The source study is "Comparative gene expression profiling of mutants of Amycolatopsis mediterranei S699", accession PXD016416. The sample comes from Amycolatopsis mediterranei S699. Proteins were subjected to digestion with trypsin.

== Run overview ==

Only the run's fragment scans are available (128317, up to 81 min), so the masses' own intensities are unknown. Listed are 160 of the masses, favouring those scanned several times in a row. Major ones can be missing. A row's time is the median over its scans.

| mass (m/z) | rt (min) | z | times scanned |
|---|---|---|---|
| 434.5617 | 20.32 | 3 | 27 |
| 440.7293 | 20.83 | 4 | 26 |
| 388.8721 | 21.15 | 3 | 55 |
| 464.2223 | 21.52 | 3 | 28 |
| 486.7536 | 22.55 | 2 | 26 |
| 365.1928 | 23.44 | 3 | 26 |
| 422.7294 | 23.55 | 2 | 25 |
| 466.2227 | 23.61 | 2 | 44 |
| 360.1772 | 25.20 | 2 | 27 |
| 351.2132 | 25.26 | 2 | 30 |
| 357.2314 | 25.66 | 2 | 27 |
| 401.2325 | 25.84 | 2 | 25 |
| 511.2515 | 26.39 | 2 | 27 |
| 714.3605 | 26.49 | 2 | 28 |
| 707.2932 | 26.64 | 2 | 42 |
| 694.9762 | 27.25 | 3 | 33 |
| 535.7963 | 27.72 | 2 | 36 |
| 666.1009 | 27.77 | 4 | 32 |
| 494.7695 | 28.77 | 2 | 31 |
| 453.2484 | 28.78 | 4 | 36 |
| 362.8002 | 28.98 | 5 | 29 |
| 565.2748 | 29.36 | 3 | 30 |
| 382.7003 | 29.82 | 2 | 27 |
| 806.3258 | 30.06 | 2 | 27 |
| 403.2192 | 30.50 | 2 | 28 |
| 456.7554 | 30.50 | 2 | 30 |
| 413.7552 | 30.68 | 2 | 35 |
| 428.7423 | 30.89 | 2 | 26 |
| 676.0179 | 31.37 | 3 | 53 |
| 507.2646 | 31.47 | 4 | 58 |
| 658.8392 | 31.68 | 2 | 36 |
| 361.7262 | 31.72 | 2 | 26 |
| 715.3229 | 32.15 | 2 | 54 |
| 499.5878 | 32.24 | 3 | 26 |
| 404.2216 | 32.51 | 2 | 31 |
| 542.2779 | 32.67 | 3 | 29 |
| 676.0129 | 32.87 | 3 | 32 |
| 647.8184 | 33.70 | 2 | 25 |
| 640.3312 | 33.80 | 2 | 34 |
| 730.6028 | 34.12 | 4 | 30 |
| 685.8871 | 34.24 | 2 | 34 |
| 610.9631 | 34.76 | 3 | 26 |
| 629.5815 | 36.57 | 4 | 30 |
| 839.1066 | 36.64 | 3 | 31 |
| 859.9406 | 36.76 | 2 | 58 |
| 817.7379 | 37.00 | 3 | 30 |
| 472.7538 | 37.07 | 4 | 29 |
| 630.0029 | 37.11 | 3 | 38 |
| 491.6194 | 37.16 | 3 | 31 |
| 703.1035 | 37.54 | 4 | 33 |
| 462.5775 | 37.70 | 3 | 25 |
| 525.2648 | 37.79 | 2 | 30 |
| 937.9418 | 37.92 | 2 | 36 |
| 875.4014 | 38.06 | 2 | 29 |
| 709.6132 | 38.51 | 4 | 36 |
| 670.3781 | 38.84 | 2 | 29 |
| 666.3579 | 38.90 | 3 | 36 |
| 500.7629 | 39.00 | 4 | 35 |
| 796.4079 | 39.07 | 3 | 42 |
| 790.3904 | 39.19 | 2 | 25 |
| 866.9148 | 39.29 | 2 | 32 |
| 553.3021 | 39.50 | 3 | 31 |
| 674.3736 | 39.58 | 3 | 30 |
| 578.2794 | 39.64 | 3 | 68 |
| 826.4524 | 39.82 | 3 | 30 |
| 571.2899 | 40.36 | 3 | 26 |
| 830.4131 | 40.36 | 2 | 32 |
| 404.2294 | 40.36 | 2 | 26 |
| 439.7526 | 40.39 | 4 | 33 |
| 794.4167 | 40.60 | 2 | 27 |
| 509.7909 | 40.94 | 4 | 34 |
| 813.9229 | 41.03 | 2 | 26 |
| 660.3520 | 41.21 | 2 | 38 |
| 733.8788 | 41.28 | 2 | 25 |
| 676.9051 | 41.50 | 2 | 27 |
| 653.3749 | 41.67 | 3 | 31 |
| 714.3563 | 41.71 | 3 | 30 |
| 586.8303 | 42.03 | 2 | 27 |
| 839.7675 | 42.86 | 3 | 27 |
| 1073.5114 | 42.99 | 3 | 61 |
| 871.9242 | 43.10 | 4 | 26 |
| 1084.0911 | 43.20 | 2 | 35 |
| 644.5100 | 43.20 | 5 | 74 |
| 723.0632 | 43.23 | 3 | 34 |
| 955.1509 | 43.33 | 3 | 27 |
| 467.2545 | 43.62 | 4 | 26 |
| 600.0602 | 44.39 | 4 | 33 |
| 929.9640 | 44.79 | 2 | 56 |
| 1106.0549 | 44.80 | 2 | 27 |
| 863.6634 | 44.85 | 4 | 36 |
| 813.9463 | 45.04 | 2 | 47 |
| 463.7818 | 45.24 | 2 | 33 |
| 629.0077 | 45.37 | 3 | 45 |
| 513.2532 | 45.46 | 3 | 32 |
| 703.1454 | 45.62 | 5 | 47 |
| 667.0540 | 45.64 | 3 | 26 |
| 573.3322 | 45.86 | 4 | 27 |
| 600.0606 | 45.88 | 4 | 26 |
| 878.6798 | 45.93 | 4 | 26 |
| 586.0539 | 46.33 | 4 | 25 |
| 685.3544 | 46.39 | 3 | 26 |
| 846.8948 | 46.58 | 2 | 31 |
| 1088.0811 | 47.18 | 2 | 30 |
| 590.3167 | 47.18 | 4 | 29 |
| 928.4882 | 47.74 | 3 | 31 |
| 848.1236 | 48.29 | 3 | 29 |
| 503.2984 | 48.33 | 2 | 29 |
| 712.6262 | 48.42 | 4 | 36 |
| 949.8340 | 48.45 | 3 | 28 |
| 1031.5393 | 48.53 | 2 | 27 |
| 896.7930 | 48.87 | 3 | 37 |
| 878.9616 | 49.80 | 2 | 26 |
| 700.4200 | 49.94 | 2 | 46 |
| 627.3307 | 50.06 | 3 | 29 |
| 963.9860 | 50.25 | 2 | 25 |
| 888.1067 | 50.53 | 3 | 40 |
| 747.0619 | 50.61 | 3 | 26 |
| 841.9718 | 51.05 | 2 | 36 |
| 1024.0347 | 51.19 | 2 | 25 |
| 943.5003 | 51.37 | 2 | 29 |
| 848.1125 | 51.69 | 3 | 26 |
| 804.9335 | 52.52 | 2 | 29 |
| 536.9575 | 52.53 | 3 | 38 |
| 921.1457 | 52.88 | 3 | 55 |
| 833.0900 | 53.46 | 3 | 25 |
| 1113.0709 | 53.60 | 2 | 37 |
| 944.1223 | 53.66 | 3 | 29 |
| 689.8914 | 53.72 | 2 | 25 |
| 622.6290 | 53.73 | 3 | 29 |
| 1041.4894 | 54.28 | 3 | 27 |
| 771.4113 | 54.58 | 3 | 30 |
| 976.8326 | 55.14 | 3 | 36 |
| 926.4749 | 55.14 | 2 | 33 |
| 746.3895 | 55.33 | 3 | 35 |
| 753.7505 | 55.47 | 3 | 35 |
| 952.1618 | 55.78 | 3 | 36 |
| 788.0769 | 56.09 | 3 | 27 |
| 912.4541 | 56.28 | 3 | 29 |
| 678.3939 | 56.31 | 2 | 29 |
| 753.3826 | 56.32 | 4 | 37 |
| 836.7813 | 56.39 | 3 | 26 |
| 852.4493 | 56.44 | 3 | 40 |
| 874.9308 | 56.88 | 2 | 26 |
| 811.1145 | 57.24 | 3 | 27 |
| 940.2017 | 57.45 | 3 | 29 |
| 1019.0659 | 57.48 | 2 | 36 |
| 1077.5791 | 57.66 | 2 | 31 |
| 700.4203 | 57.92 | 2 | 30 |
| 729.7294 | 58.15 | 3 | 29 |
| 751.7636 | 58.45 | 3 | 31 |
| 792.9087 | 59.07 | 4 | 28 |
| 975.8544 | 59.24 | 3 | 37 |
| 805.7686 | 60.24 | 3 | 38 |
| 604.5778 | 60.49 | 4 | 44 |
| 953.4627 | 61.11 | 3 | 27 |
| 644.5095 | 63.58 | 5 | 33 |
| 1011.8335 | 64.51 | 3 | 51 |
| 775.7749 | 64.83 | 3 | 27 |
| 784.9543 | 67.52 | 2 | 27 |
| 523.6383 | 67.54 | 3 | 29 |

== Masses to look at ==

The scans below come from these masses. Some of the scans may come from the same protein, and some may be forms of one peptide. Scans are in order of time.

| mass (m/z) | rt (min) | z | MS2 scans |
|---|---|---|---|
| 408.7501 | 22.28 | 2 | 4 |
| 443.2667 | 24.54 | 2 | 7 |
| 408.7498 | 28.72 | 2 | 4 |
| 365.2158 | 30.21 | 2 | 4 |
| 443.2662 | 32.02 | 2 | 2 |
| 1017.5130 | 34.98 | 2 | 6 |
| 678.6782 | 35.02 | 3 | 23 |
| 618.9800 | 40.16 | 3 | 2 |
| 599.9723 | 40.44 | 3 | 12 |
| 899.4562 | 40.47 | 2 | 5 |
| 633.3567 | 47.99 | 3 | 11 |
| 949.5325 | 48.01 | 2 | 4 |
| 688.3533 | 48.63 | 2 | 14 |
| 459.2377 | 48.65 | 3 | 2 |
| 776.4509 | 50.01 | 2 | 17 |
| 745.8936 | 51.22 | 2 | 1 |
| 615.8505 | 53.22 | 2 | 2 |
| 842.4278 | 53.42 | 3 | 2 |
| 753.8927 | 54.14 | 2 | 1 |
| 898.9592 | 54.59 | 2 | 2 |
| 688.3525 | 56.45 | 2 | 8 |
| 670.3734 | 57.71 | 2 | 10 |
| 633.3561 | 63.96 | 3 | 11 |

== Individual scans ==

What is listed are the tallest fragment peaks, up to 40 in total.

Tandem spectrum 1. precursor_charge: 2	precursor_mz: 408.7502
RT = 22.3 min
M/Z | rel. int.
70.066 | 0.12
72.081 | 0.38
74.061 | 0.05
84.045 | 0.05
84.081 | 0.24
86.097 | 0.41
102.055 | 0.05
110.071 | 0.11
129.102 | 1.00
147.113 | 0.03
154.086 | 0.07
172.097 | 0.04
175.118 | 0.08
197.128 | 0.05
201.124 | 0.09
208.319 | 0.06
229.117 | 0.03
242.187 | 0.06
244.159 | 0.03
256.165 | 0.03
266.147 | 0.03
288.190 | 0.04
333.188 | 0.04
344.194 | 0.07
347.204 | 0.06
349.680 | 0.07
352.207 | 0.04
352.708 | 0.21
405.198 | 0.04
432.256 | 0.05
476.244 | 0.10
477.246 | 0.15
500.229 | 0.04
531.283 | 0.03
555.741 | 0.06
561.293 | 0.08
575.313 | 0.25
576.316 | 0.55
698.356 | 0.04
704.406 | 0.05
Interpreted peaks:
ion	m/z
immonium V	72.081
immonium T	74.061
immonium E-H2O	84.045
immonium K-NH3	84.081
immonium L/I	86.097
immonium E	102.055
y1	175.118
b2	242.187
y3	347.204
y6++	352.207
y4	476.244
y5	575.313
Leading candidate: IKVEATR
Chance of being right: 98%
From: threonine ammonia-lyase (RAM_44045, A0A9R0UDT4)

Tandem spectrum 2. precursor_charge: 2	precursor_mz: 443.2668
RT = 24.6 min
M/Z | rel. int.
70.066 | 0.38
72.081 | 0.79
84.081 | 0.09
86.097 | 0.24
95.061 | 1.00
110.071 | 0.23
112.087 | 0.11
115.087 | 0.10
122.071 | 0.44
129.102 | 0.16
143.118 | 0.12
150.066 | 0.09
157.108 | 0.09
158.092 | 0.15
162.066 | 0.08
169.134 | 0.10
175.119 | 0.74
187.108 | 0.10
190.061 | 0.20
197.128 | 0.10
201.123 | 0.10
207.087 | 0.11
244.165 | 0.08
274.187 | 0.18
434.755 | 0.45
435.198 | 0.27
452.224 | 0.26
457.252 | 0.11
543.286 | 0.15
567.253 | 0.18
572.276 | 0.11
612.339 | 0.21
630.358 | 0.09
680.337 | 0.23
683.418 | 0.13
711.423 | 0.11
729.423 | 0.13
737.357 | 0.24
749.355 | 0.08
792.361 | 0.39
Interpreted peaks:
ion	m/z
immonium V	72.081
immonium R-NH3	112.087
y1-H2O	157.108
y1-NH3	158.092
y1	175.119
y2	274.187
precursor-NH3++	434.755
b6	612.339
y6	630.358
a7	683.418
b7	711.423
y7	729.423
Leading candidate: RVADVAVR
Chance of being right: 90%
From: threonine ammonia-lyase (RAM_44045, A0A9R0UDT4)

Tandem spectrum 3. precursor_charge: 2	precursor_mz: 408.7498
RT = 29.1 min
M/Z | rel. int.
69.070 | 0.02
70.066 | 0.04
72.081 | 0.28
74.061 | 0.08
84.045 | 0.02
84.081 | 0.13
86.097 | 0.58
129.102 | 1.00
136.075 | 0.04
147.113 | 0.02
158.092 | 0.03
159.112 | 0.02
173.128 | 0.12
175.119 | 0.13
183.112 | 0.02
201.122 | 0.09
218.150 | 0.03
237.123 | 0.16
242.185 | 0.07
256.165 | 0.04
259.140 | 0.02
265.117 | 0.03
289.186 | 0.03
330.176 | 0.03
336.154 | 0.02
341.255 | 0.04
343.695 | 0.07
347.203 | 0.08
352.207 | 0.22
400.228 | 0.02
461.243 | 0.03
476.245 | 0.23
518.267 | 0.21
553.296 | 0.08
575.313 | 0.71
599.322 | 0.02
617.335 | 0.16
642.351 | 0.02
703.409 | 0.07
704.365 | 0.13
Same precursor as scan 1, but 7 min later. Recurring here: scan 1's b2, y1, y3, y4, y5 and y6++.
Interpreted peaks:
ion	m/z
immonium V	72.081
immonium T	74.061
immonium E-H2O	84.045
immonium K-NH3	84.081
immonium L/I	86.097
y1-NH3	158.092
y1	175.119
b2	242.185
y2-NH3	259.140
y3-NH3	330.176
b3	341.255
y6-NH3++	343.695
y3	347.203
y6++	352.207
y4	476.245
y5	575.313
y6	703.409
Leading candidate: IKVEATR
Chance of being right: 99%
From: threonine ammonia-lyase (RAM_44045, A0A9R0UDT4)
Probable co-eluting peptide: ISVGGQTR, 2+, precursor 409.23. Ions: b2 201.122, y4 461.243, y5 518.267, y6 617.335, y7 704.365

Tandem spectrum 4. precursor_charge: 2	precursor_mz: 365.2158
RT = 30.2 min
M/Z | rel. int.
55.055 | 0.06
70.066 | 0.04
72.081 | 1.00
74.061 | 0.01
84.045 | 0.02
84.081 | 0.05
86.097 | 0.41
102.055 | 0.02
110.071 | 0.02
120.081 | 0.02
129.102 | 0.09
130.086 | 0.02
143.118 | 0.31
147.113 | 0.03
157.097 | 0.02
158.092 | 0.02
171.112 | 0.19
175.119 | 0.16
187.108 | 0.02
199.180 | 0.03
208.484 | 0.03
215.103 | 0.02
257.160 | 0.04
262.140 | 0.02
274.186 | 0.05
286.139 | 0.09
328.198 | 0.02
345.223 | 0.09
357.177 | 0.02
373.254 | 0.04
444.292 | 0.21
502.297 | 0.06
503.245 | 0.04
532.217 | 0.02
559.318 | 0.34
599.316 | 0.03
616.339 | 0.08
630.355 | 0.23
Against scan 2, the neutral mass is about 156.10 Da lighter. Shared peaks include scan 2's y1, y2 and y6.
Interpreted peaks:
ion	m/z
immonium V	72.081
a2	143.118
y1-NH3	158.092
b2	171.112
y1	175.119
int DV-CO	187.108
int DV	215.103
y2-NH3	257.160
y2	274.186
b3	286.139
y3-NH3	328.198
y3	345.223
int ADVA	357.177
y4	444.292
y5	559.318
y6	630.355
Leading candidate: VADVAVR
Chance of being right: 99%
From: threonine ammonia-lyase (RAM_44045, A0A9R0UDT4)

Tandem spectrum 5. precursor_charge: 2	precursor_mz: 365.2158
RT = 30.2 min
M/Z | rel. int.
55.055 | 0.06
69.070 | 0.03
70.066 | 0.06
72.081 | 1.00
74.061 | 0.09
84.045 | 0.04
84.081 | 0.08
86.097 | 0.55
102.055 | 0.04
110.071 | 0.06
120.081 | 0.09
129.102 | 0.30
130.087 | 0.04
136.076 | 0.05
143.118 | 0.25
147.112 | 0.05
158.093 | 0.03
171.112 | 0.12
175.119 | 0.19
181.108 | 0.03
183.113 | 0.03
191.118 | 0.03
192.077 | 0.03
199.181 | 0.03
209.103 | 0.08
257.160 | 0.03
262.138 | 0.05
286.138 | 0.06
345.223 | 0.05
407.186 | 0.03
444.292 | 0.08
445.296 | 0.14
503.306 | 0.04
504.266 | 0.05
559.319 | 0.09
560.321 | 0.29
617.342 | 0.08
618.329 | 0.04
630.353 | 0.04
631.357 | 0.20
Same precursor as scan 4 and at about the same time. The peaks in common include scan 4's b2, b3, y1, y3, y4, y5 and y6.
Interpreted peaks:
ion	m/z
immonium V	72.081
a2	143.118
y1-NH3	158.093
b2	171.112
y1	175.119
y2-NH3	257.160
b3	286.138
y3	345.223
y4	444.292
y5	559.319
y6	630.353
Leading candidate: VADVAVR
Chance of being right: 98%
From: threonine ammonia-lyase (RAM_44045, A0A9R0UDT4)

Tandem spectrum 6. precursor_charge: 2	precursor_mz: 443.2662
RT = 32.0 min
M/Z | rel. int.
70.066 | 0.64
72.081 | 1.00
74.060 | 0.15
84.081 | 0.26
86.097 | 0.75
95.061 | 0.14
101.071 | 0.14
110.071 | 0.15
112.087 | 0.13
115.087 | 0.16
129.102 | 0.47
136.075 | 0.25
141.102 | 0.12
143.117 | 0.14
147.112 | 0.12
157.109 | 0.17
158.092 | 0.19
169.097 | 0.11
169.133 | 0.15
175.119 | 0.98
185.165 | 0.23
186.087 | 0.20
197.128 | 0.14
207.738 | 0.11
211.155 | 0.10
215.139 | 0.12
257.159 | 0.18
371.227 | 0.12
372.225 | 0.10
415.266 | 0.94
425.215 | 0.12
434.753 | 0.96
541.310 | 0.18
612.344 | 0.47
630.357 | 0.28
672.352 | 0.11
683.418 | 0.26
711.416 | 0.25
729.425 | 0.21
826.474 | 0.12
Same precursor as scan 2, but 7 min later. The peaks in common include that scan's b6, b7, y1, y6 and y7.
Interpreted peaks:
ion	m/z
immonium V	72.081
immonium R-NH3	112.087
y1-H2O	157.109
y1-NH3	158.092
y1	175.119
y2-NH3	257.159
b4-NH3	425.215
precursor-NH3++	434.753
b5	541.310
b6	612.344
y6	630.357
a7	683.418
b7	711.416
y7	729.425
Leading candidate: RVADVAVR
Chance of being right: 99%
From: threonine ammonia-lyase (RAM_44045, A0A9R0UDT4)

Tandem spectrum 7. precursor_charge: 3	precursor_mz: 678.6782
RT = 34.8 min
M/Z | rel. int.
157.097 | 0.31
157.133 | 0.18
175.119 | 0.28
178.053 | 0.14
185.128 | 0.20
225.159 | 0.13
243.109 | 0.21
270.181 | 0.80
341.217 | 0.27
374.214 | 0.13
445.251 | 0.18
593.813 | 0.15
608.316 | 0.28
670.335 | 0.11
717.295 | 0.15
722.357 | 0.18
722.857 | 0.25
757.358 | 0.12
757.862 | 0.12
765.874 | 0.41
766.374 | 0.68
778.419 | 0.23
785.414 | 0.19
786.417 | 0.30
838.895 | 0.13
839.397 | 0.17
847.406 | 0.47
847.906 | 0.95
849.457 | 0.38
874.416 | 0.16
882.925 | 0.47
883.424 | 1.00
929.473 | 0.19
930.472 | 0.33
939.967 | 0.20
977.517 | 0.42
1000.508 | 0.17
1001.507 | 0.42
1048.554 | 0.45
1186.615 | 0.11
Interpreted peaks:
ion	m/z
b2	157.097
int IA-CO	157.133
y1	175.119
int IA	185.128
b3	270.181
b4	341.217
y3	374.214
y4	445.251
y5	608.316
y14++	722.357
y14++ isotope	722.857
y15-NH3++	757.358
y15-NH3++ isotope	757.862
y15++	765.874
y15++ isotope	766.374
y7	778.419
y16-NH3++	838.895
y16-NH3++ isotope	839.397
y16++	847.406
y16++ isotope	847.906
y8	849.457
y17-NH3++	874.416
y17++	882.925
y9	977.517
y10	1048.554
Leading candidate: GVIAYSSGNHAQAVAYAAQR
Chance of being right: 99%
From: threonine ammonia-lyase (RAM_44045, A0A9R0UDT4)
Probable co-eluting peptide: ANGLAGSPAEVVDR, 2+, precursor 678.35. Ions: b3 243.109, y7 785.414, y9 929.473, y10 1000.508

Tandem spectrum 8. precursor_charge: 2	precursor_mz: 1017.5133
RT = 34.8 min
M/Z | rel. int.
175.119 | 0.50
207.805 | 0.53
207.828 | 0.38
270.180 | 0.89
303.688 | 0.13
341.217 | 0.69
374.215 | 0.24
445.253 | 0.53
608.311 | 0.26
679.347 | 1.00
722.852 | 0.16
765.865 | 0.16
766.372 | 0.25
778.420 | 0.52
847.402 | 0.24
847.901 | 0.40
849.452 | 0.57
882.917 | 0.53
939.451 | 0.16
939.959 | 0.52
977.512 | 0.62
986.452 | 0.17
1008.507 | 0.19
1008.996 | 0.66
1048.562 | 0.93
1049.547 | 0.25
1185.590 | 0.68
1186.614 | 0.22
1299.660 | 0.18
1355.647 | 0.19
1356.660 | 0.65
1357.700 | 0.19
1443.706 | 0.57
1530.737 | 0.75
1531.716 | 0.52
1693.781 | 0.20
The same neutral mass as scan 7, in a different charge state and at about the same time. Recurring here: scan 7's y5, y7, y8, y9, y10, y15++, y16++ and y17++.
Interpreted peaks:
ion	m/z
y1	175.119
b3	270.180
b4	341.217
y3	374.215
y4	445.253
y5	608.311
y6	679.347
y15++	765.865
y15++ isotope	766.372
y7	778.420
y16++	847.402
y16++ isotope	847.901
y8	849.452
y17++	882.917
y18++	939.451
y9	977.512
b10	986.452
precursor-H2O++	1008.507
precursor-NH3++	1008.996
y10	1048.562
y11	1185.590
y12	1299.660
b14	1355.647
y13	1356.660
y14	1443.706
y15	1530.737
y16	1693.781
Leading candidate: GVIAYSSGNHAQAVAYAAQR
Chance of being right: 99%
From: threonine ammonia-lyase (RAM_44045, A0A9R0UDT4)

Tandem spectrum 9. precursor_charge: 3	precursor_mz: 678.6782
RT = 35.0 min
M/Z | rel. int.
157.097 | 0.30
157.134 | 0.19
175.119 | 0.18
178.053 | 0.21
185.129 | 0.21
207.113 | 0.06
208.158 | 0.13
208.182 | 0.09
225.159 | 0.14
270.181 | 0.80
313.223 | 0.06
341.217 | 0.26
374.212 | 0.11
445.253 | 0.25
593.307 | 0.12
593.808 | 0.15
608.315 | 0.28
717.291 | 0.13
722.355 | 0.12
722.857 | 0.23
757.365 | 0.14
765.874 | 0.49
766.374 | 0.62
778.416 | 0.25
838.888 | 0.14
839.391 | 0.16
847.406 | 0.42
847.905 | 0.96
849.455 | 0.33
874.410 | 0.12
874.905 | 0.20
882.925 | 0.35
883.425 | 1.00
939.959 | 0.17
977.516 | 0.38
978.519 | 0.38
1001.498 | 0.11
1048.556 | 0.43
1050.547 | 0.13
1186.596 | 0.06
Same precursor as scan 7 and at about the same time. Recurring here: that scan's y7, y8, y9, y10, y14++, y15++, y16++ and y17++.
Interpreted peaks:
ion	m/z
b2	157.097
int IA-CO	157.134
y1	175.119
int IA	185.129
b3	270.181
a4	313.223
b4	341.217
y3	374.212
y4	445.253
y11++	593.307
y11++ isotope	593.808
y5	608.315
y14++	722.355
y15-NH3++	757.365
y15++	765.874
y15++ isotope	766.374
y7	778.416
y16-NH3++	838.888
y16-NH3++ isotope	839.391
y16++	847.406
y8	849.455
y17-NH3++	874.410
y17-NH3++ isotope	874.905
y17++	882.925
y9	977.516
y9 isotope	978.519
y10	1048.556
Leading candidate: GVIAYSSGNHAQAVAYAAQR
Chance of being right: 99%
From: threonine ammonia-lyase (RAM_44045, A0A9R0UDT4)

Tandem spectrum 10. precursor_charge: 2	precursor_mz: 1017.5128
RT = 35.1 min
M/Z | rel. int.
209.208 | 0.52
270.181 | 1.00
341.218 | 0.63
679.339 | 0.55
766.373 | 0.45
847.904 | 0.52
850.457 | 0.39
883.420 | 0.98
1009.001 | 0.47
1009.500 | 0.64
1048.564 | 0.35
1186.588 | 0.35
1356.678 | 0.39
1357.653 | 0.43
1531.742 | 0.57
The same precursor as scan 8 and at about the same time. Shared peaks include scan 8's b3, b4, y10 and y13.
Interpreted peaks:
ion	m/z
b3	270.181
b4	341.218
precursor-NH3++	1009.001
precursor-NH3++ isotope	1009.500
y10	1048.564
y13	1356.678
Leading candidate: GVIAYSSGNHAQAVAYAAQR
Chance of being right: 90%
From: threonine ammonia-lyase (RAM_44045, A0A9R0UDT4)

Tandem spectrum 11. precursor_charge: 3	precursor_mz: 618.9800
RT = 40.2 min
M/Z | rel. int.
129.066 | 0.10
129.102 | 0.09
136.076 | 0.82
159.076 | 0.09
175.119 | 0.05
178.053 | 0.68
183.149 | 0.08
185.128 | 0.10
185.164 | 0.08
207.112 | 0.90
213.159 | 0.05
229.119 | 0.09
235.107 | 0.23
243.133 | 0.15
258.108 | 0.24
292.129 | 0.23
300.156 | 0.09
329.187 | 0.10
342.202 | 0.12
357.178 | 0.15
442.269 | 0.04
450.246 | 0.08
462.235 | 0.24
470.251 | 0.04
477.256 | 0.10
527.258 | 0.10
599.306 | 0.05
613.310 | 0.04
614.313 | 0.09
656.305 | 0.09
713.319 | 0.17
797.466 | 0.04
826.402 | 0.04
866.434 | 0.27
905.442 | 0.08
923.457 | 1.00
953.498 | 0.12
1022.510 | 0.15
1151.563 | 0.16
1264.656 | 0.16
Interpreted peaks:
ion	m/z
int GA	129.066
y1-H2O	129.102
immonium Y	136.076
int VI-CO	185.164
a2	207.112
int VI	213.159
int EV	229.119
b2	235.107
int IE	243.133
int GAE	258.108
b3	292.129
int AEV	300.156
int EVI	342.202
int GAEV	357.178
y8++	462.235
y4	527.258
precursor-NH3+++	613.310
y5	656.305
y6	713.319
y7	826.402
y8-H2O	905.442
y8	923.457
y9	1022.510
y10	1151.563
y11	1264.656
Leading candidate: AYGAEVIEVPIGEH[Carbamidomethyl]EGK
Chance of being right: 45%
Lower-ranked matches: AYGAEVIEVPIGEHE[Carbamidomethyl]GK, 30%
Localization is not certain.
From: threonine ammonia-lyase (RAM_44045, A0A9R0UDT4), if the peptide is right

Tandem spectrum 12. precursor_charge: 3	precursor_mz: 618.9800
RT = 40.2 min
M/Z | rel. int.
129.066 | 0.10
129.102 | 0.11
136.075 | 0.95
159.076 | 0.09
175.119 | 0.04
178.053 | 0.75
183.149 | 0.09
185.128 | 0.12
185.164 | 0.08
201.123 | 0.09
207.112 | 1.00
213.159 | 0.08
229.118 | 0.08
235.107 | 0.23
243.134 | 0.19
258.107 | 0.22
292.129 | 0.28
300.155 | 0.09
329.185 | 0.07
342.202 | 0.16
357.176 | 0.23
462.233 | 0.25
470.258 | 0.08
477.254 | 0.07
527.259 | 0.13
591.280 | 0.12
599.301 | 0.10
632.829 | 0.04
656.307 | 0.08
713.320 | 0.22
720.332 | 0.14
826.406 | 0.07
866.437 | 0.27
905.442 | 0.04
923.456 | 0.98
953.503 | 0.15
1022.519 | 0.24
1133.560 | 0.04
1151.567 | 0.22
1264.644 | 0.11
Interpreted peaks:
ion	m/z
int GA	129.066
y1-H2O	129.102
immonium Y	136.075
int VI-CO	185.164
int EV-CO	201.123
a2	207.112
int VI	213.159
int EV	229.118
b2	235.107
int IE	243.134
int GAE	258.107
b3	292.129
int AEV	300.155
int EVI	342.202
int GAEV	357.176
y8++	462.233
y4	527.259
b6	591.280
y11++	632.829
y5	656.307
y6	713.320
int PIGEH[Carbamidomethyl]E	720.332
y7	826.406
y8-H2O	905.442
y8	923.456
y9	1022.519
y10-H2O	1133.560
y10	1151.567
y11	1264.644
Leading candidate: AYGAEVIEVPIGEH[Carbamidomethyl]EGK
Chance of being right: 45%
Lower-ranked matches: AYGAEVIEVPIGEHE[Carbamidomethyl]GK, 30%
Localization is not certain.
From: threonine ammonia-lyase (RAM_44045, A0A9R0UDT4), if the peptide is right

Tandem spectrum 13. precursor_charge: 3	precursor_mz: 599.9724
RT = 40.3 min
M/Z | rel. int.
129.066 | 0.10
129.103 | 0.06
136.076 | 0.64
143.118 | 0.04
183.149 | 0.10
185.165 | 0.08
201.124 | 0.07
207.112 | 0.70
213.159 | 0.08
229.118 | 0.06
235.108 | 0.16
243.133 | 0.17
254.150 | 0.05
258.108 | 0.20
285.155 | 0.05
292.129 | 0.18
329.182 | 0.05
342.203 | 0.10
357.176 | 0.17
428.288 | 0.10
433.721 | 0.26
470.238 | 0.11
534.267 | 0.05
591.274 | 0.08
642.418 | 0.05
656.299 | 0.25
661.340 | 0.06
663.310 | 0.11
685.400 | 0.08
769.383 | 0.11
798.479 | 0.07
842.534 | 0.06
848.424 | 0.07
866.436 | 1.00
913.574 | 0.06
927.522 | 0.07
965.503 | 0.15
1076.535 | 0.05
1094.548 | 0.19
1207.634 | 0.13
Interpreted peaks:
ion	m/z
int GA	129.066
y1-H2O	129.103
immonium Y	136.076
int VI-CO	185.165
int EV-CO	201.124
a2	207.112
int VI	213.159
int EV	229.118
b2	235.108
int IE	243.133
int GAE	258.108
b3	292.129
int EVI	342.203
int GAEV	357.176
y8++	433.721
y4	470.238
int PIGEH	534.267
b6	591.274
y6	656.299
int PIGEHE	663.310
y7	769.383
y8-H2O	848.424
y8	866.436
y9	965.503
y10-H2O	1076.535
y10	1094.548
y11	1207.634
Leading candidate: AYGAEVIEVPIGEHEGK
Chance of being right: 99%
From: threonine ammonia-lyase (RAM_44045, A0A9R0UDT4)
Probable co-eluting peptide: VGQATVTLPALK, 2+, precursor 599.36. Ions: b3 285.155, y4 428.288, y6 642.418, y8 842.534, y9 913.574

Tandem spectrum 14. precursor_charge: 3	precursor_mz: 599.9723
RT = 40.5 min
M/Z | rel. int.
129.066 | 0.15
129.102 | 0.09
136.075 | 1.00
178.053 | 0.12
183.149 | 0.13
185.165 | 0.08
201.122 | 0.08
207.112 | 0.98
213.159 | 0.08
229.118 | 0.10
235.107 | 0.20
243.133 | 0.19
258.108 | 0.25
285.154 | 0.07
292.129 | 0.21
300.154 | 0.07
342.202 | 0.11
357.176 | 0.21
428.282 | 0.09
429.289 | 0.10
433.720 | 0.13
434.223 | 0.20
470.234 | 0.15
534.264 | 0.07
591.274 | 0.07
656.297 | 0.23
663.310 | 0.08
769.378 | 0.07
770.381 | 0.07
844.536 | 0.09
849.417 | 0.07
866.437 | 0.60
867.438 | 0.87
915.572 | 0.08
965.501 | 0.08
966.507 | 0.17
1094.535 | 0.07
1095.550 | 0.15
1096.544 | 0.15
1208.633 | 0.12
The same precursor as scan 13 and at about the same time. The peaks in common include that scan's b6, y4, y6, y7, y8, y8++, y9 and y10.
Interpreted peaks:
ion	m/z
int GA	129.066
y1-H2O	129.102
immonium Y	136.075
int VI-CO	185.165
int EV-CO	201.122
a2	207.112
int VI	213.159
int EV	229.118
b2	235.107
int IE	243.133
int GAE	258.108
b3	292.129
int AEV	300.154
int EVI	342.202
int GAEV	357.176
y8++	433.720
y4	470.234
int PIGEH	534.264
b6	591.274
y6	656.297
int PIGEHE	663.310
y7	769.378
y7 isotope	770.381
y8	866.437
y9	965.501
y10	1094.535
Leading candidate: AYGAEVIEVPIGEHEGK
Chance of being right: 99%
From: threonine ammonia-lyase (RAM_44045, A0A9R0UDT4)

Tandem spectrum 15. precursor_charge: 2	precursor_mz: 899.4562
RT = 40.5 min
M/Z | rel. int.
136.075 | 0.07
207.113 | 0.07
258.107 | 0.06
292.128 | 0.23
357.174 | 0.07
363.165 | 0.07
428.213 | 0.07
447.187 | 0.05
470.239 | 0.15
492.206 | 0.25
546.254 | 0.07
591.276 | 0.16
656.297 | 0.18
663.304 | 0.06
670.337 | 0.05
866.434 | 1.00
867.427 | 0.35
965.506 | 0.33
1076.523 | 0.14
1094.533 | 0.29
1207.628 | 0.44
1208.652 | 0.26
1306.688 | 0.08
Same neutral mass as scan 13, in a different charge state and at about the same time. Shared peaks include that scan's b3, b6, y4, y6, y8, y9, y10 and y11.
Interpreted peaks:
ion	m/z
immonium Y	136.075
a2	207.113
int GAE	258.107
b3	292.128
int GAEV	357.174
b4	363.165
y4	470.239
b5	492.206
b6	591.276
y6	656.297
int PIGEHE	663.304
y8	866.434
y9	965.506
y10-H2O	1076.523
y10	1094.533
y11	1207.628
y12	1306.688
Leading candidate: AYGAEVIEVPIGEHEGK
Chance of being right: 99%
From: threonine ammonia-lyase (RAM_44045, A0A9R0UDT4)

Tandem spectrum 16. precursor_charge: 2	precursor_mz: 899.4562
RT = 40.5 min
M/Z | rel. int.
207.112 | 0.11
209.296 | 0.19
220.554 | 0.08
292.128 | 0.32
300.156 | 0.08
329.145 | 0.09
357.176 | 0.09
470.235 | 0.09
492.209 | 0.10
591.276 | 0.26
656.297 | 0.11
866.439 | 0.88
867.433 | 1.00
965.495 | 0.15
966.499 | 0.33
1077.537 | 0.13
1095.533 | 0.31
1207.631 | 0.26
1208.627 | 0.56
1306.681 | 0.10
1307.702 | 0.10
The same precursor as scan 15 and at about the same time. The peaks in common include that scan's b5, b6, y4, y6, y8, y9, y11 and y12.
Interpreted peaks:
ion	m/z
a2	207.112
b3	292.128
int AEV	300.156
int GAEV	357.176
y4	470.235
b5	492.209
b6	591.276
y6	656.297
y8	866.439
y9	965.495
y11	1207.631
y12	1306.681
Leading candidate: AYGAEVIEVPIGEHEGK
Chance of being right: 90%
From: threonine ammonia-lyase (RAM_44045, A0A9R0UDT4)

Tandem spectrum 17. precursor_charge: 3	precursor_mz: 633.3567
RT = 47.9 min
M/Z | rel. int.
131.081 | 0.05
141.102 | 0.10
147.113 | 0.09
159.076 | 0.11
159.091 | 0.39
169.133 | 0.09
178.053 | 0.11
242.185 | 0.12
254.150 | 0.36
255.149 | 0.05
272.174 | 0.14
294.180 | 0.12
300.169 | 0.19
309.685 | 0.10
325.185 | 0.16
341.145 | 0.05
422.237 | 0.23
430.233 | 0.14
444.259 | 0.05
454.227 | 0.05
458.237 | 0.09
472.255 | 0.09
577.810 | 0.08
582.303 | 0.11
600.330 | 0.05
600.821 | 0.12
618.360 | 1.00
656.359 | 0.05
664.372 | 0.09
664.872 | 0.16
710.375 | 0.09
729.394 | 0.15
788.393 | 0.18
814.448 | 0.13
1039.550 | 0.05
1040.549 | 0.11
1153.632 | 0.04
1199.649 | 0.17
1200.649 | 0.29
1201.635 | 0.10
Interpreted peaks:
ion	m/z
a2	131.081
y1	147.113
b2	159.076
immonium W	159.091
int LK	242.185
b3-H2O	254.150
int LW-CO	272.174
y2	294.180
int LW	300.169
y6++	309.685
int QPV	325.185
int PEN	341.145
y4	422.237
int PENL	454.227
b4	458.237
int PVGAF	472.255
y11++	600.330
y6	618.360
y12++	664.372
y7-NH3	729.394
b9	1039.550
y11	1199.649
Leading candidate: GTLWLKPENLQPVGAFK
Chance of being right: 99%
From: threonine ammonia-lyase (RAM_44045, A0A9R0UDT4)

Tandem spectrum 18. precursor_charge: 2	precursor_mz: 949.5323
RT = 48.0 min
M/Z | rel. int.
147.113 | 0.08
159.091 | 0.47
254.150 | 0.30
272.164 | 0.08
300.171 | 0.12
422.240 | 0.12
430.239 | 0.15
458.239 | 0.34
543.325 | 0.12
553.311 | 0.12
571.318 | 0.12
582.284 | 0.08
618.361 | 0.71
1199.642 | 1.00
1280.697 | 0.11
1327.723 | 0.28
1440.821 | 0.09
The same neutral mass as scan 17, at another charge and at about the same time. Shared peaks include that scan's b4, y1, y4, y6 and y11.
Interpreted peaks:
ion	m/z
y1	147.113
immonium W	159.091
b3-H2O	254.150
b3	272.164
int LW	300.171
y4	422.240
b4	458.239
a5	543.325
b5-H2O	553.311
b5	571.318
int PENLQ	582.284
y6	618.361
y11	1199.642
b11	1280.697
y13	1440.821
Leading candidate: GTLWLKPENLQPVGAFK
Chance of being right: 90%
From: threonine ammonia-lyase (RAM_44045, A0A9R0UDT4)

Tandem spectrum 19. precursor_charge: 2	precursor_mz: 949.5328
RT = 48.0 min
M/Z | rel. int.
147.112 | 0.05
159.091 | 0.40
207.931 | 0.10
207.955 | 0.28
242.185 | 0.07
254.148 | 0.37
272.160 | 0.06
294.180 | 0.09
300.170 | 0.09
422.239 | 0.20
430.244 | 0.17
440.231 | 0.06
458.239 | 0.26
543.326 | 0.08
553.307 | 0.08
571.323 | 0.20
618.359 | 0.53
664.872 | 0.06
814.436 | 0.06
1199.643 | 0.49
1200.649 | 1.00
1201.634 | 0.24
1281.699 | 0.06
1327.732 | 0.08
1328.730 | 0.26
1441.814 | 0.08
Same precursor as scan 18 and at about the same time. Shared peaks include that scan's b3, b4, b5, y1, y4, y6 and y11.
Interpreted peaks:
ion	m/z
y1	147.112
immonium W	159.091
int LK	242.185
b3-H2O	254.148
b3	272.160
y2	294.180
int LW	300.170
y4	422.239
a4	430.244
b4-H2O	440.231
b4	458.239
a5	543.326
b5-H2O	553.307
b5	571.323
y6	618.359
y11	1199.643
y12	1327.732
Leading candidate: GTLWLKPENLQPVGAFK
Chance of being right: 99%
From: threonine ammonia-lyase (RAM_44045, A0A9R0UDT4)

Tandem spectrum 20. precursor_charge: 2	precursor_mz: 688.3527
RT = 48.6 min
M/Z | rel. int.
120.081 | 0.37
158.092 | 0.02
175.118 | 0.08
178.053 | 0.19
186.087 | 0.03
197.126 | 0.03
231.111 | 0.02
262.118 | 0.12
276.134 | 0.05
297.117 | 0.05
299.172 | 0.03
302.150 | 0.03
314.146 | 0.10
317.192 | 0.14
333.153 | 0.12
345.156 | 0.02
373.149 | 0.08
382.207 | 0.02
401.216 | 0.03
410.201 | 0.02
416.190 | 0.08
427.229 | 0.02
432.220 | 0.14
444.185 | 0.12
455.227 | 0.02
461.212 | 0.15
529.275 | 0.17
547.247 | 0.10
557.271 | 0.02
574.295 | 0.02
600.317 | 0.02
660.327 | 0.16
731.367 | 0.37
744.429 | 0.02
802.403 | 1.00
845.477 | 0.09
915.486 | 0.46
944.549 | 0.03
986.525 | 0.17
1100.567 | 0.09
Interpreted peaks:
ion	m/z
immonium F	120.081
y1-NH3	158.092
y1	175.118
int NA	186.087
int FN	262.118
b3	276.134
int NAI	299.172
y3	317.192
int AFN	333.153
b4-NH3	373.149
y4	432.220
b5-NH3	444.185
b5	461.212
y5	547.247
b6-NH3	557.271
b6	574.295
y6	660.327
y7	731.367
y8	802.403
y9	915.486
y10	986.525
y11	1100.567
Leading candidate: GAFNAIAALDDAAR
Chance of being right: 99%
From: threonine ammonia-lyase (RAM_44045, A0A9R0UDT4)

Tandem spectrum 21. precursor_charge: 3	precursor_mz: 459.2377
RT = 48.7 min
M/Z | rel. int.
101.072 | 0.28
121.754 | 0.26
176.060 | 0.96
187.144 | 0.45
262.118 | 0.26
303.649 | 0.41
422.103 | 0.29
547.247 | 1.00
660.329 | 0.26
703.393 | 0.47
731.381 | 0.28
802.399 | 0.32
Same neutral mass as scan 20, in a different charge state and at about the same time. Shared peaks include scan 20's y5, y6, y7 and y8.
Interpreted peaks:
ion	m/z
a2	101.072
int FN	262.118
y5	547.247
y6	660.329
y7	731.381
y8	802.399
Leading candidate: GAFNAIAALDDAAR
Chance of being right: 90%
From: threonine ammonia-lyase (RAM_44045, A0A9R0UDT4)

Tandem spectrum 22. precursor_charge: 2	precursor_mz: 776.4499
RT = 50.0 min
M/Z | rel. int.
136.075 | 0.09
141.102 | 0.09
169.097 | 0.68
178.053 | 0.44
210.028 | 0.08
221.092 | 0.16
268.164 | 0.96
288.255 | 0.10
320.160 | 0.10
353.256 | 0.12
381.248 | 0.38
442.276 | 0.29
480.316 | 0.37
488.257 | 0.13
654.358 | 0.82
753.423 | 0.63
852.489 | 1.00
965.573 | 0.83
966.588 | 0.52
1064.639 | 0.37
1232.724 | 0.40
Interpreted peaks:
ion	m/z
immonium Y	136.075
int PA-CO	141.102
int PA	169.097
b2	221.092
int VPA	268.164
b3	320.160
int PAVI	381.248
y4	442.276
int PAVIV	480.316
b5	488.257
y6	654.358
y7	753.423
y8	852.489
y9	965.573
y10	1064.639
y12	1232.724
Leading candidate: YGVPAVIVVPDVAPR
Chance of being right: 99%
From: threonine ammonia-lyase (RAM_44045, A0A9R0UDT4)

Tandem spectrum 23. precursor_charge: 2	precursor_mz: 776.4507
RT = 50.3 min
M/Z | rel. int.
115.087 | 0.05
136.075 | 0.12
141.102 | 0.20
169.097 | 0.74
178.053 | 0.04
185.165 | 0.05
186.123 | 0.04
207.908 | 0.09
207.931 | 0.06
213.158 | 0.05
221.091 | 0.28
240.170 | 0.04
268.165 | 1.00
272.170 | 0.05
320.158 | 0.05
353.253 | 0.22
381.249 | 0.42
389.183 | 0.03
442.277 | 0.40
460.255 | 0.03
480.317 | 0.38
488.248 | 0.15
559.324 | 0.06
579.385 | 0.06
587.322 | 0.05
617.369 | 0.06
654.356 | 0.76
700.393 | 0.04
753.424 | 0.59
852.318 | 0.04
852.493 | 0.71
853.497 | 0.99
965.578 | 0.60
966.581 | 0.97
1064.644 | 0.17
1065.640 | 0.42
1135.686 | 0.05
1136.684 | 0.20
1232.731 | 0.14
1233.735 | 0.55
Same precursor as scan 22 and at about the same time. Recurring here: that scan's b5, y4, y6, y7, y8, y9, y10 and y12.
Interpreted peaks:
ion	m/z
immonium Y	136.075
b2	221.091
int VPA	268.165
y2	272.170
b3	320.158
int PAVI	381.249
y4	442.277
a5	460.255
int PAVIV	480.317
b5	488.248
a6	559.324
int PAVIVV	579.385
b6	587.322
y6	654.356
b7	700.393
y7	753.424
y8	852.493
y9	965.578
y10	1064.644
y11	1135.686
y12	1232.731
Leading candidate: YGVPAVIVVPDVAPR
Chance of being right: 99%
From: threonine ammonia-lyase (RAM_44045, A0A9R0UDT4)

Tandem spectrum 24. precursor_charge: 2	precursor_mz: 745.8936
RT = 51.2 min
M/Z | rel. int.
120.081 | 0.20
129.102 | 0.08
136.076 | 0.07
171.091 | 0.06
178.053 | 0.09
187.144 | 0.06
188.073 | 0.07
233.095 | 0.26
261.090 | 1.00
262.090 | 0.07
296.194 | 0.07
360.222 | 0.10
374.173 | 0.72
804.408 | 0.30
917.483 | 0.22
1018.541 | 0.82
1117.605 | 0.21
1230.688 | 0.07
Interpreted peaks:
ion	m/z
y1-H2O	129.102
a2	233.095
b2	261.090
y4	360.222
b3	374.173
y8	804.408
y9	917.483
y10	1018.541
y11	1117.605
y12	1230.688
Leading candidate: MELVTISDIEAAAK
Chance of being right: 90%
From: threonine ammonia-lyase (RAM_44045, A0A9R0UDT4)

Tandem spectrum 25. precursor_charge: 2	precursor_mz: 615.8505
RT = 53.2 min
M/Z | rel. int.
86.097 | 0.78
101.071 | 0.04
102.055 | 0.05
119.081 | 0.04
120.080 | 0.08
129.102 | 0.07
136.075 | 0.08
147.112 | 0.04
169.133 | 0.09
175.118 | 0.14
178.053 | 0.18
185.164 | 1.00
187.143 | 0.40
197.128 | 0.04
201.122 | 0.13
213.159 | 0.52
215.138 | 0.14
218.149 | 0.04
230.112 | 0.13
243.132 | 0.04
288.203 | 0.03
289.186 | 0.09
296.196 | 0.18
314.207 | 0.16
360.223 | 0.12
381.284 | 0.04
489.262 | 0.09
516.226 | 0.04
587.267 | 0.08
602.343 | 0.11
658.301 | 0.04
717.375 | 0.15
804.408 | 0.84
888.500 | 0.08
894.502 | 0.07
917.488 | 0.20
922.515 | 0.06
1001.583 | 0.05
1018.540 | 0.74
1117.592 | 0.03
Against scan 24, the neutral mass is about 260.09 Da lighter. The peaks in common include that scan's y4, y8, y9, y10 and y11.
Interpreted peaks:
ion	m/z
immonium L/I	86.097
immonium E	102.055
y1-H2O	129.102
y1	147.112
a2	185.164
int TI-CO	187.143
int TI-H2O	197.128
y2-NH3	201.122
b2	213.159
int TI	215.138
y2	218.149
int IE	243.132
y3	289.186
b3-H2O	296.196
b3	314.207
y4	360.223
y5	489.262
y6	602.343
y7	717.375
y8	804.408
y9	917.488
y10	1018.540
y11	1117.592
Leading candidate: LVTISDIEAAAK
Chance of being right: 99%
From: threonine ammonia-lyase (RAM_44045, A0A9R0UDT4)

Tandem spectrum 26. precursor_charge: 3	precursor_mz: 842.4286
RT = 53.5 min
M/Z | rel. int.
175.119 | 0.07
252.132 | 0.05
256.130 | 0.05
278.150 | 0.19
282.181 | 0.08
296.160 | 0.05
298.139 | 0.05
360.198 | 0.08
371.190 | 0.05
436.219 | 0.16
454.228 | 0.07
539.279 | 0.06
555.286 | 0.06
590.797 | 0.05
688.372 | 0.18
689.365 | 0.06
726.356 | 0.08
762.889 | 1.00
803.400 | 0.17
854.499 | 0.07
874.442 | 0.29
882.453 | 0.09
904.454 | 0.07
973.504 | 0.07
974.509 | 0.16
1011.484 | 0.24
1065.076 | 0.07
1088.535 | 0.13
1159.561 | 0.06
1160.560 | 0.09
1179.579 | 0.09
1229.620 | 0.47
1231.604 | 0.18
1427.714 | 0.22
Interpreted peaks:
ion	m/z
y1	175.119
int PAL	282.181
int EPA	298.139
y3	360.198
int LAAD	371.190
int PALAAD	539.279
y6	688.372
b7	726.356
y7	803.400
y8	874.442
b9	882.453
y9	973.504
y9 isotope	974.509
b10	1011.484
y10	1088.535
y11	1159.561
y11 isotope	1160.560
b12	1179.579
Leading candidate: C[Carbamidomethyl]PGAQVIGVEPALAADVADSLQQGR picked at isotope +3
Chance of being right: 99%
From: threonine ammonia-lyase (RAM_44045, A0A9R0UDT4)

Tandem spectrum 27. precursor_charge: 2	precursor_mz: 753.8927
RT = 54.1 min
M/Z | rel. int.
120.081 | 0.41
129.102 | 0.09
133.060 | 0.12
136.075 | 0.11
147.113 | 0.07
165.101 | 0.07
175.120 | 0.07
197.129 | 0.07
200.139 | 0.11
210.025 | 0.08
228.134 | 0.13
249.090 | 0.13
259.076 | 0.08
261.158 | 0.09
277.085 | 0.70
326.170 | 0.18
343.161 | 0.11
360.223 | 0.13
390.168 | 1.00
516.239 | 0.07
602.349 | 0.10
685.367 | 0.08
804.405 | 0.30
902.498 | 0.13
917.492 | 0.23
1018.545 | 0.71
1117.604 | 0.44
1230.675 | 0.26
Against scan 24, this peptide measures about 16.00 Da heavier. Shared peaks include scan 24's y4, y8, y9, y10, y11 and y12. Moved by the same mass: scan 24's b2 to 277.085, b3 to 390.168.
Interpreted peaks:
ion	m/z
y1-H2O	129.102
y1	147.113
y2-H2O	200.139
a2	249.090
b2-H2O	259.076
b2	277.085
b3-CH4SO	326.170
int EAAA	343.161
y4	360.223
b3	390.168
y6	602.349
b6-H2O	685.367
y8	804.405
y9	917.492
y10	1018.545
y11	1117.604
y12	1230.675
Leading candidate: M[Oxidation]ELVTISDIEAAAK
Chance of being right: 99%
From: threonine ammonia-lyase (RAM_44045, A0A9R0UDT4)

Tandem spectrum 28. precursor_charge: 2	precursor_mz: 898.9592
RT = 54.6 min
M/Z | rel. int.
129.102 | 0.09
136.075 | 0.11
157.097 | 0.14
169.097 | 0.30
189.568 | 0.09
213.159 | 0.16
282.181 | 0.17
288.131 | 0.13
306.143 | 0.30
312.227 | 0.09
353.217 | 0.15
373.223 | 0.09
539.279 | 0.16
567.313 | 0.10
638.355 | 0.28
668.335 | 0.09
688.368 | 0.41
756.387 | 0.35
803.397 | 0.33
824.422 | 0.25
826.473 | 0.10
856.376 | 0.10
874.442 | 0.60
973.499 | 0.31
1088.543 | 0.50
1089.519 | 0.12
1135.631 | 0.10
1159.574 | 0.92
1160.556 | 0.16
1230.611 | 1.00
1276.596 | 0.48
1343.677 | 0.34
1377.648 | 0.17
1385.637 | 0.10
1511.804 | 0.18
Interpreted peaks:
ion	m/z
a2	129.102
b2	157.097
int PA	169.097
int PAL	282.181
int PALA	353.217
int PALAAD	539.279
b6	567.313
b7	638.355
y6	688.368
y15++	756.387
y7	803.397
b9	824.422
y8	874.442
y9	973.499
y10	1088.543
y11	1159.574
y12	1230.611
y13	1343.677
y15	1511.804
Leading candidate: GVEPALAADVADSLQQGR
Chance of being right: 99%
From: threonine ammonia-lyase (RAM_44045, A0A9R0UDT4)

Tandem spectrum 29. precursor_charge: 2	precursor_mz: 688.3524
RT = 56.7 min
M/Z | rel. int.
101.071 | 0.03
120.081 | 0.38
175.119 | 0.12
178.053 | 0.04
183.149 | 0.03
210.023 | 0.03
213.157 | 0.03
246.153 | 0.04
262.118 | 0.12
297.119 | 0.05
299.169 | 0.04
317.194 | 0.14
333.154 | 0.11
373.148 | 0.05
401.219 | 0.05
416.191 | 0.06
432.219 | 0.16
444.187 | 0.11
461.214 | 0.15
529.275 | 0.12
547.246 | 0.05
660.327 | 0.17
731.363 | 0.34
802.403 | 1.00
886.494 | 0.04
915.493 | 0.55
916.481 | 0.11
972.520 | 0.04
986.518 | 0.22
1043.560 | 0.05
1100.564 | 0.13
The same precursor as scan 20, but 8 min later. The peaks in common include scan 20's y4, y5, y6, y7, y8, y9, y10 and y11.
Interpreted peaks:
ion	m/z
a2	101.071
immonium F	120.081
y1	175.119
y2	246.153
int FN	262.118
int NAI	299.169
y3	317.194
int AFN	333.154
b4-NH3	373.148
y4	432.219
b5-NH3	444.187
b5	461.214
y5	547.246
y6	660.327
y7	731.363
y8	802.403
y9	915.493
y10	986.518
y11	1100.564
Leading candidate: GAFNAIAALDDAAR
Chance of being right: 99%
From: threonine ammonia-lyase (RAM_44045, A0A9R0UDT4)

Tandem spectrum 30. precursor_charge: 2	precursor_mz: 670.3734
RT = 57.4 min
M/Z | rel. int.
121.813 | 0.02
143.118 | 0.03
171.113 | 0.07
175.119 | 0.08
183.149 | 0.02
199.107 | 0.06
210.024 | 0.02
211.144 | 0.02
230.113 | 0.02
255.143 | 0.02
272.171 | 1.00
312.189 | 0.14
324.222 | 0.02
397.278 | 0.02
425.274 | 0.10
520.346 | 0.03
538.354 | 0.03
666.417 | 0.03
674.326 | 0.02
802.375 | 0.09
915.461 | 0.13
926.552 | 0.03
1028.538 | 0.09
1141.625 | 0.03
Interpreted peaks:
ion	m/z
a2	171.113
y1	175.119
int PL-CO	183.149
b2	199.107
int PL	211.144
int QT	230.113
y2-NH3	255.143
y2	272.171
b3	312.189
a4	397.278
b4	425.274
b5-H2O	520.346
b5	538.354
b6	666.417
y5	674.326
y6	802.375
y7	915.461
y8	1028.538
y9	1141.625
Leading candidate: TPLLLQTWDPR
Chance of being right: 99%
From: threonine ammonia-lyase (RAM_44045, A0A9R0UDT4)

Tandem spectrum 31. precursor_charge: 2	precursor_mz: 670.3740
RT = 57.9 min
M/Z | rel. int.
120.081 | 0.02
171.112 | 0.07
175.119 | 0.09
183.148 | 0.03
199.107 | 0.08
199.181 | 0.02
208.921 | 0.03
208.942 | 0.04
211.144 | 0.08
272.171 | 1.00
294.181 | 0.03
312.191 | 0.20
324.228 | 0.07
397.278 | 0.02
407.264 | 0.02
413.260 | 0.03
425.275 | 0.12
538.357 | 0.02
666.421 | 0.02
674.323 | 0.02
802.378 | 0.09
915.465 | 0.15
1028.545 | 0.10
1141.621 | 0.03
The same precursor as scan 30. Recurring here: scan 30's b6, y1, y2, y5, y6, y7, y8 and y9.
Interpreted peaks:
ion	m/z
a2	171.112
y1	175.119
int PL-CO	183.148
b2	199.107
int PL	211.144
y2	272.171
b3-H2O	294.181
b3	312.191
int PLL	324.228
a4	397.278
b4-H2O	407.264
b4	425.275
b5	538.357
b6	666.421
y5	674.323
y6	802.378
y7	915.465
y8	1028.545
y9	1141.621
Leading candidate: TPLLLQTWDPR
Chance of being right: 99%
From: threonine ammonia-lyase (RAM_44045, A0A9R0UDT4)

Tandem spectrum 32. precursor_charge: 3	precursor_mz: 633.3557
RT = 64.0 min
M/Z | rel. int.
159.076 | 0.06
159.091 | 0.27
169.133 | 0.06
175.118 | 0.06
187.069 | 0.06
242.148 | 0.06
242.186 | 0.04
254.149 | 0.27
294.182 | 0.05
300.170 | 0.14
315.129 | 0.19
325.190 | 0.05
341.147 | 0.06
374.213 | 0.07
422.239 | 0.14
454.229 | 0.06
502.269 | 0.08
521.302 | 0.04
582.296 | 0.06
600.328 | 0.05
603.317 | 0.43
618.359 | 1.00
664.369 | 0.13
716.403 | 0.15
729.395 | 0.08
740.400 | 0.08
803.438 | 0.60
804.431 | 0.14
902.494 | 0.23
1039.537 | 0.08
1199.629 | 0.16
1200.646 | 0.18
The same precursor as scan 17, but 16 min later. The peaks in common include that scan's b2, b9, y2, y4, y6, y11, y11++ and y12++.
Interpreted peaks:
ion	m/z
b2	159.076
immonium W	159.091
int LQ	242.148
int LK	242.186
b3-H2O	254.149
y2	294.182
int LW	300.170
int PEN	341.147
y4	422.239
int PENL	454.229
y5	521.302
y11++	600.328
y6	618.359
y12++	664.369
y7-NH3	729.395
b9	1039.537
y11	1199.629
Leading candidate: GTLWLKPENLQPVGAFK
Chance of being right: 99%
From: threonine ammonia-lyase (RAM_44045, A0A9R0UDT4)
Probable co-eluting peptide: ADQLAAVASGLVSLTQGAAR, 3+, precursor 633.69. Ions: y1 175.118, b2 187.069, b3 315.129, y4 374.213, y5 502.269, y6 603.317, y7 716.403, y8 803.438

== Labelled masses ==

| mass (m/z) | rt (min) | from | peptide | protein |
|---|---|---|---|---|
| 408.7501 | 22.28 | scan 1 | IKVEATR | threonine ammonia-lyase (A0A9R0UDT4) |
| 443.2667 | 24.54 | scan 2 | RVADVAVR | threonine ammonia-lyase (A0A9R0UDT4) |
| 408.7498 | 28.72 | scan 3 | IKVEATR | threonine ammonia-lyase (A0A9R0UDT4) |
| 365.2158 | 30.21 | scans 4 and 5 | VADVAVR | threonine ammonia-lyase (A0A9R0UDT4) |
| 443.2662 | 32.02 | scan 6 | RVADVAVR | threonine ammonia-lyase (A0A9R0UDT4) |
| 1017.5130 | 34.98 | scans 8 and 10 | GVIAYSSGNHAQAVAYAAQR | threonine ammonia-lyase (A0A9R0UDT4) |
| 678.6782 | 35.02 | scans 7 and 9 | GVIAYSSGNHAQAVAYAAQR | threonine ammonia-lyase (A0A9R0UDT4) |
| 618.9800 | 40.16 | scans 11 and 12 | AYGAEVIEVPIGEH[Carbamidomethyl]EGK (only a guess) | threonine ammonia-lyase (A0A9R0UDT4), if the peptide is right |
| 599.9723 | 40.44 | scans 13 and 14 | AYGAEVIEVPIGEHEGK | threonine ammonia-lyase (A0A9R0UDT4) |
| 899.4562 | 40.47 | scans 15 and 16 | AYGAEVIEVPIGEHEGK | threonine ammonia-lyase (A0A9R0UDT4) |
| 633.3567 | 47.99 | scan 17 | GTLWLKPENLQPVGAFK | threonine ammonia-lyase (A0A9R0UDT4) |
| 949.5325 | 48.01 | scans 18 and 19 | GTLWLKPENLQPVGAFK | threonine ammonia-lyase (A0A9R0UDT4) |
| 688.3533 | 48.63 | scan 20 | GAFNAIAALDDAAR | threonine ammonia-lyase (A0A9R0UDT4) |
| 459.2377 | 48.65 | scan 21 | GAFNAIAALDDAAR | threonine ammonia-lyase (A0A9R0UDT4) |
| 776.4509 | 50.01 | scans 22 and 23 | YGVPAVIVVPDVAPR | threonine ammonia-lyase (A0A9R0UDT4) |
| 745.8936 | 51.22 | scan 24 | MELVTISDIEAAAK | threonine ammonia-lyase (A0A9R0UDT4) |
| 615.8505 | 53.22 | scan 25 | LVTISDIEAAAK | threonine ammonia-lyase (A0A9R0UDT4) |
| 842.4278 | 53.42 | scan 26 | C[Carbamidomethyl]PGAQVIGVEPALAADVADSLQQGR picked at isotope +3 | threonine ammonia-lyase (A0A9R0UDT4) |
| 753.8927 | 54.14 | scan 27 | M[Oxidation]ELVTISDIEAAAK | threonine ammonia-lyase (A0A9R0UDT4) |
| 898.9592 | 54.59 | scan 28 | GVEPALAADVADSLQQGR | threonine ammonia-lyase (A0A9R0UDT4) |
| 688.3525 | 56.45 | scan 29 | GAFNAIAALDDAAR | threonine ammonia-lyase (A0A9R0UDT4) |
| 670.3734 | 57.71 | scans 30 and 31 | TPLLLQTWDPR | threonine ammonia-lyase (A0A9R0UDT4) |
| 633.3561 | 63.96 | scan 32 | GTLWLKPENLQPVGAFK | threonine ammonia-lyase (A0A9R0UDT4) |

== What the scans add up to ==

- Scans 1, 2, 3, 4, 5, 6, 7, 8, 9, 10, 13, 14, 15, 16, 17, 18, 19, 20, 21, 22, 23, 24, 25, 26, 27, 28, 29, 30, 31 and 32: 13 peptides of threonine ammonia-lyase (RAM_44045, A0A9R0UDT4). These scans cover residues 1-50, 53-66, 69-127 and 190-214 of its 316 residues. Scans 11 and 12 may belong here too.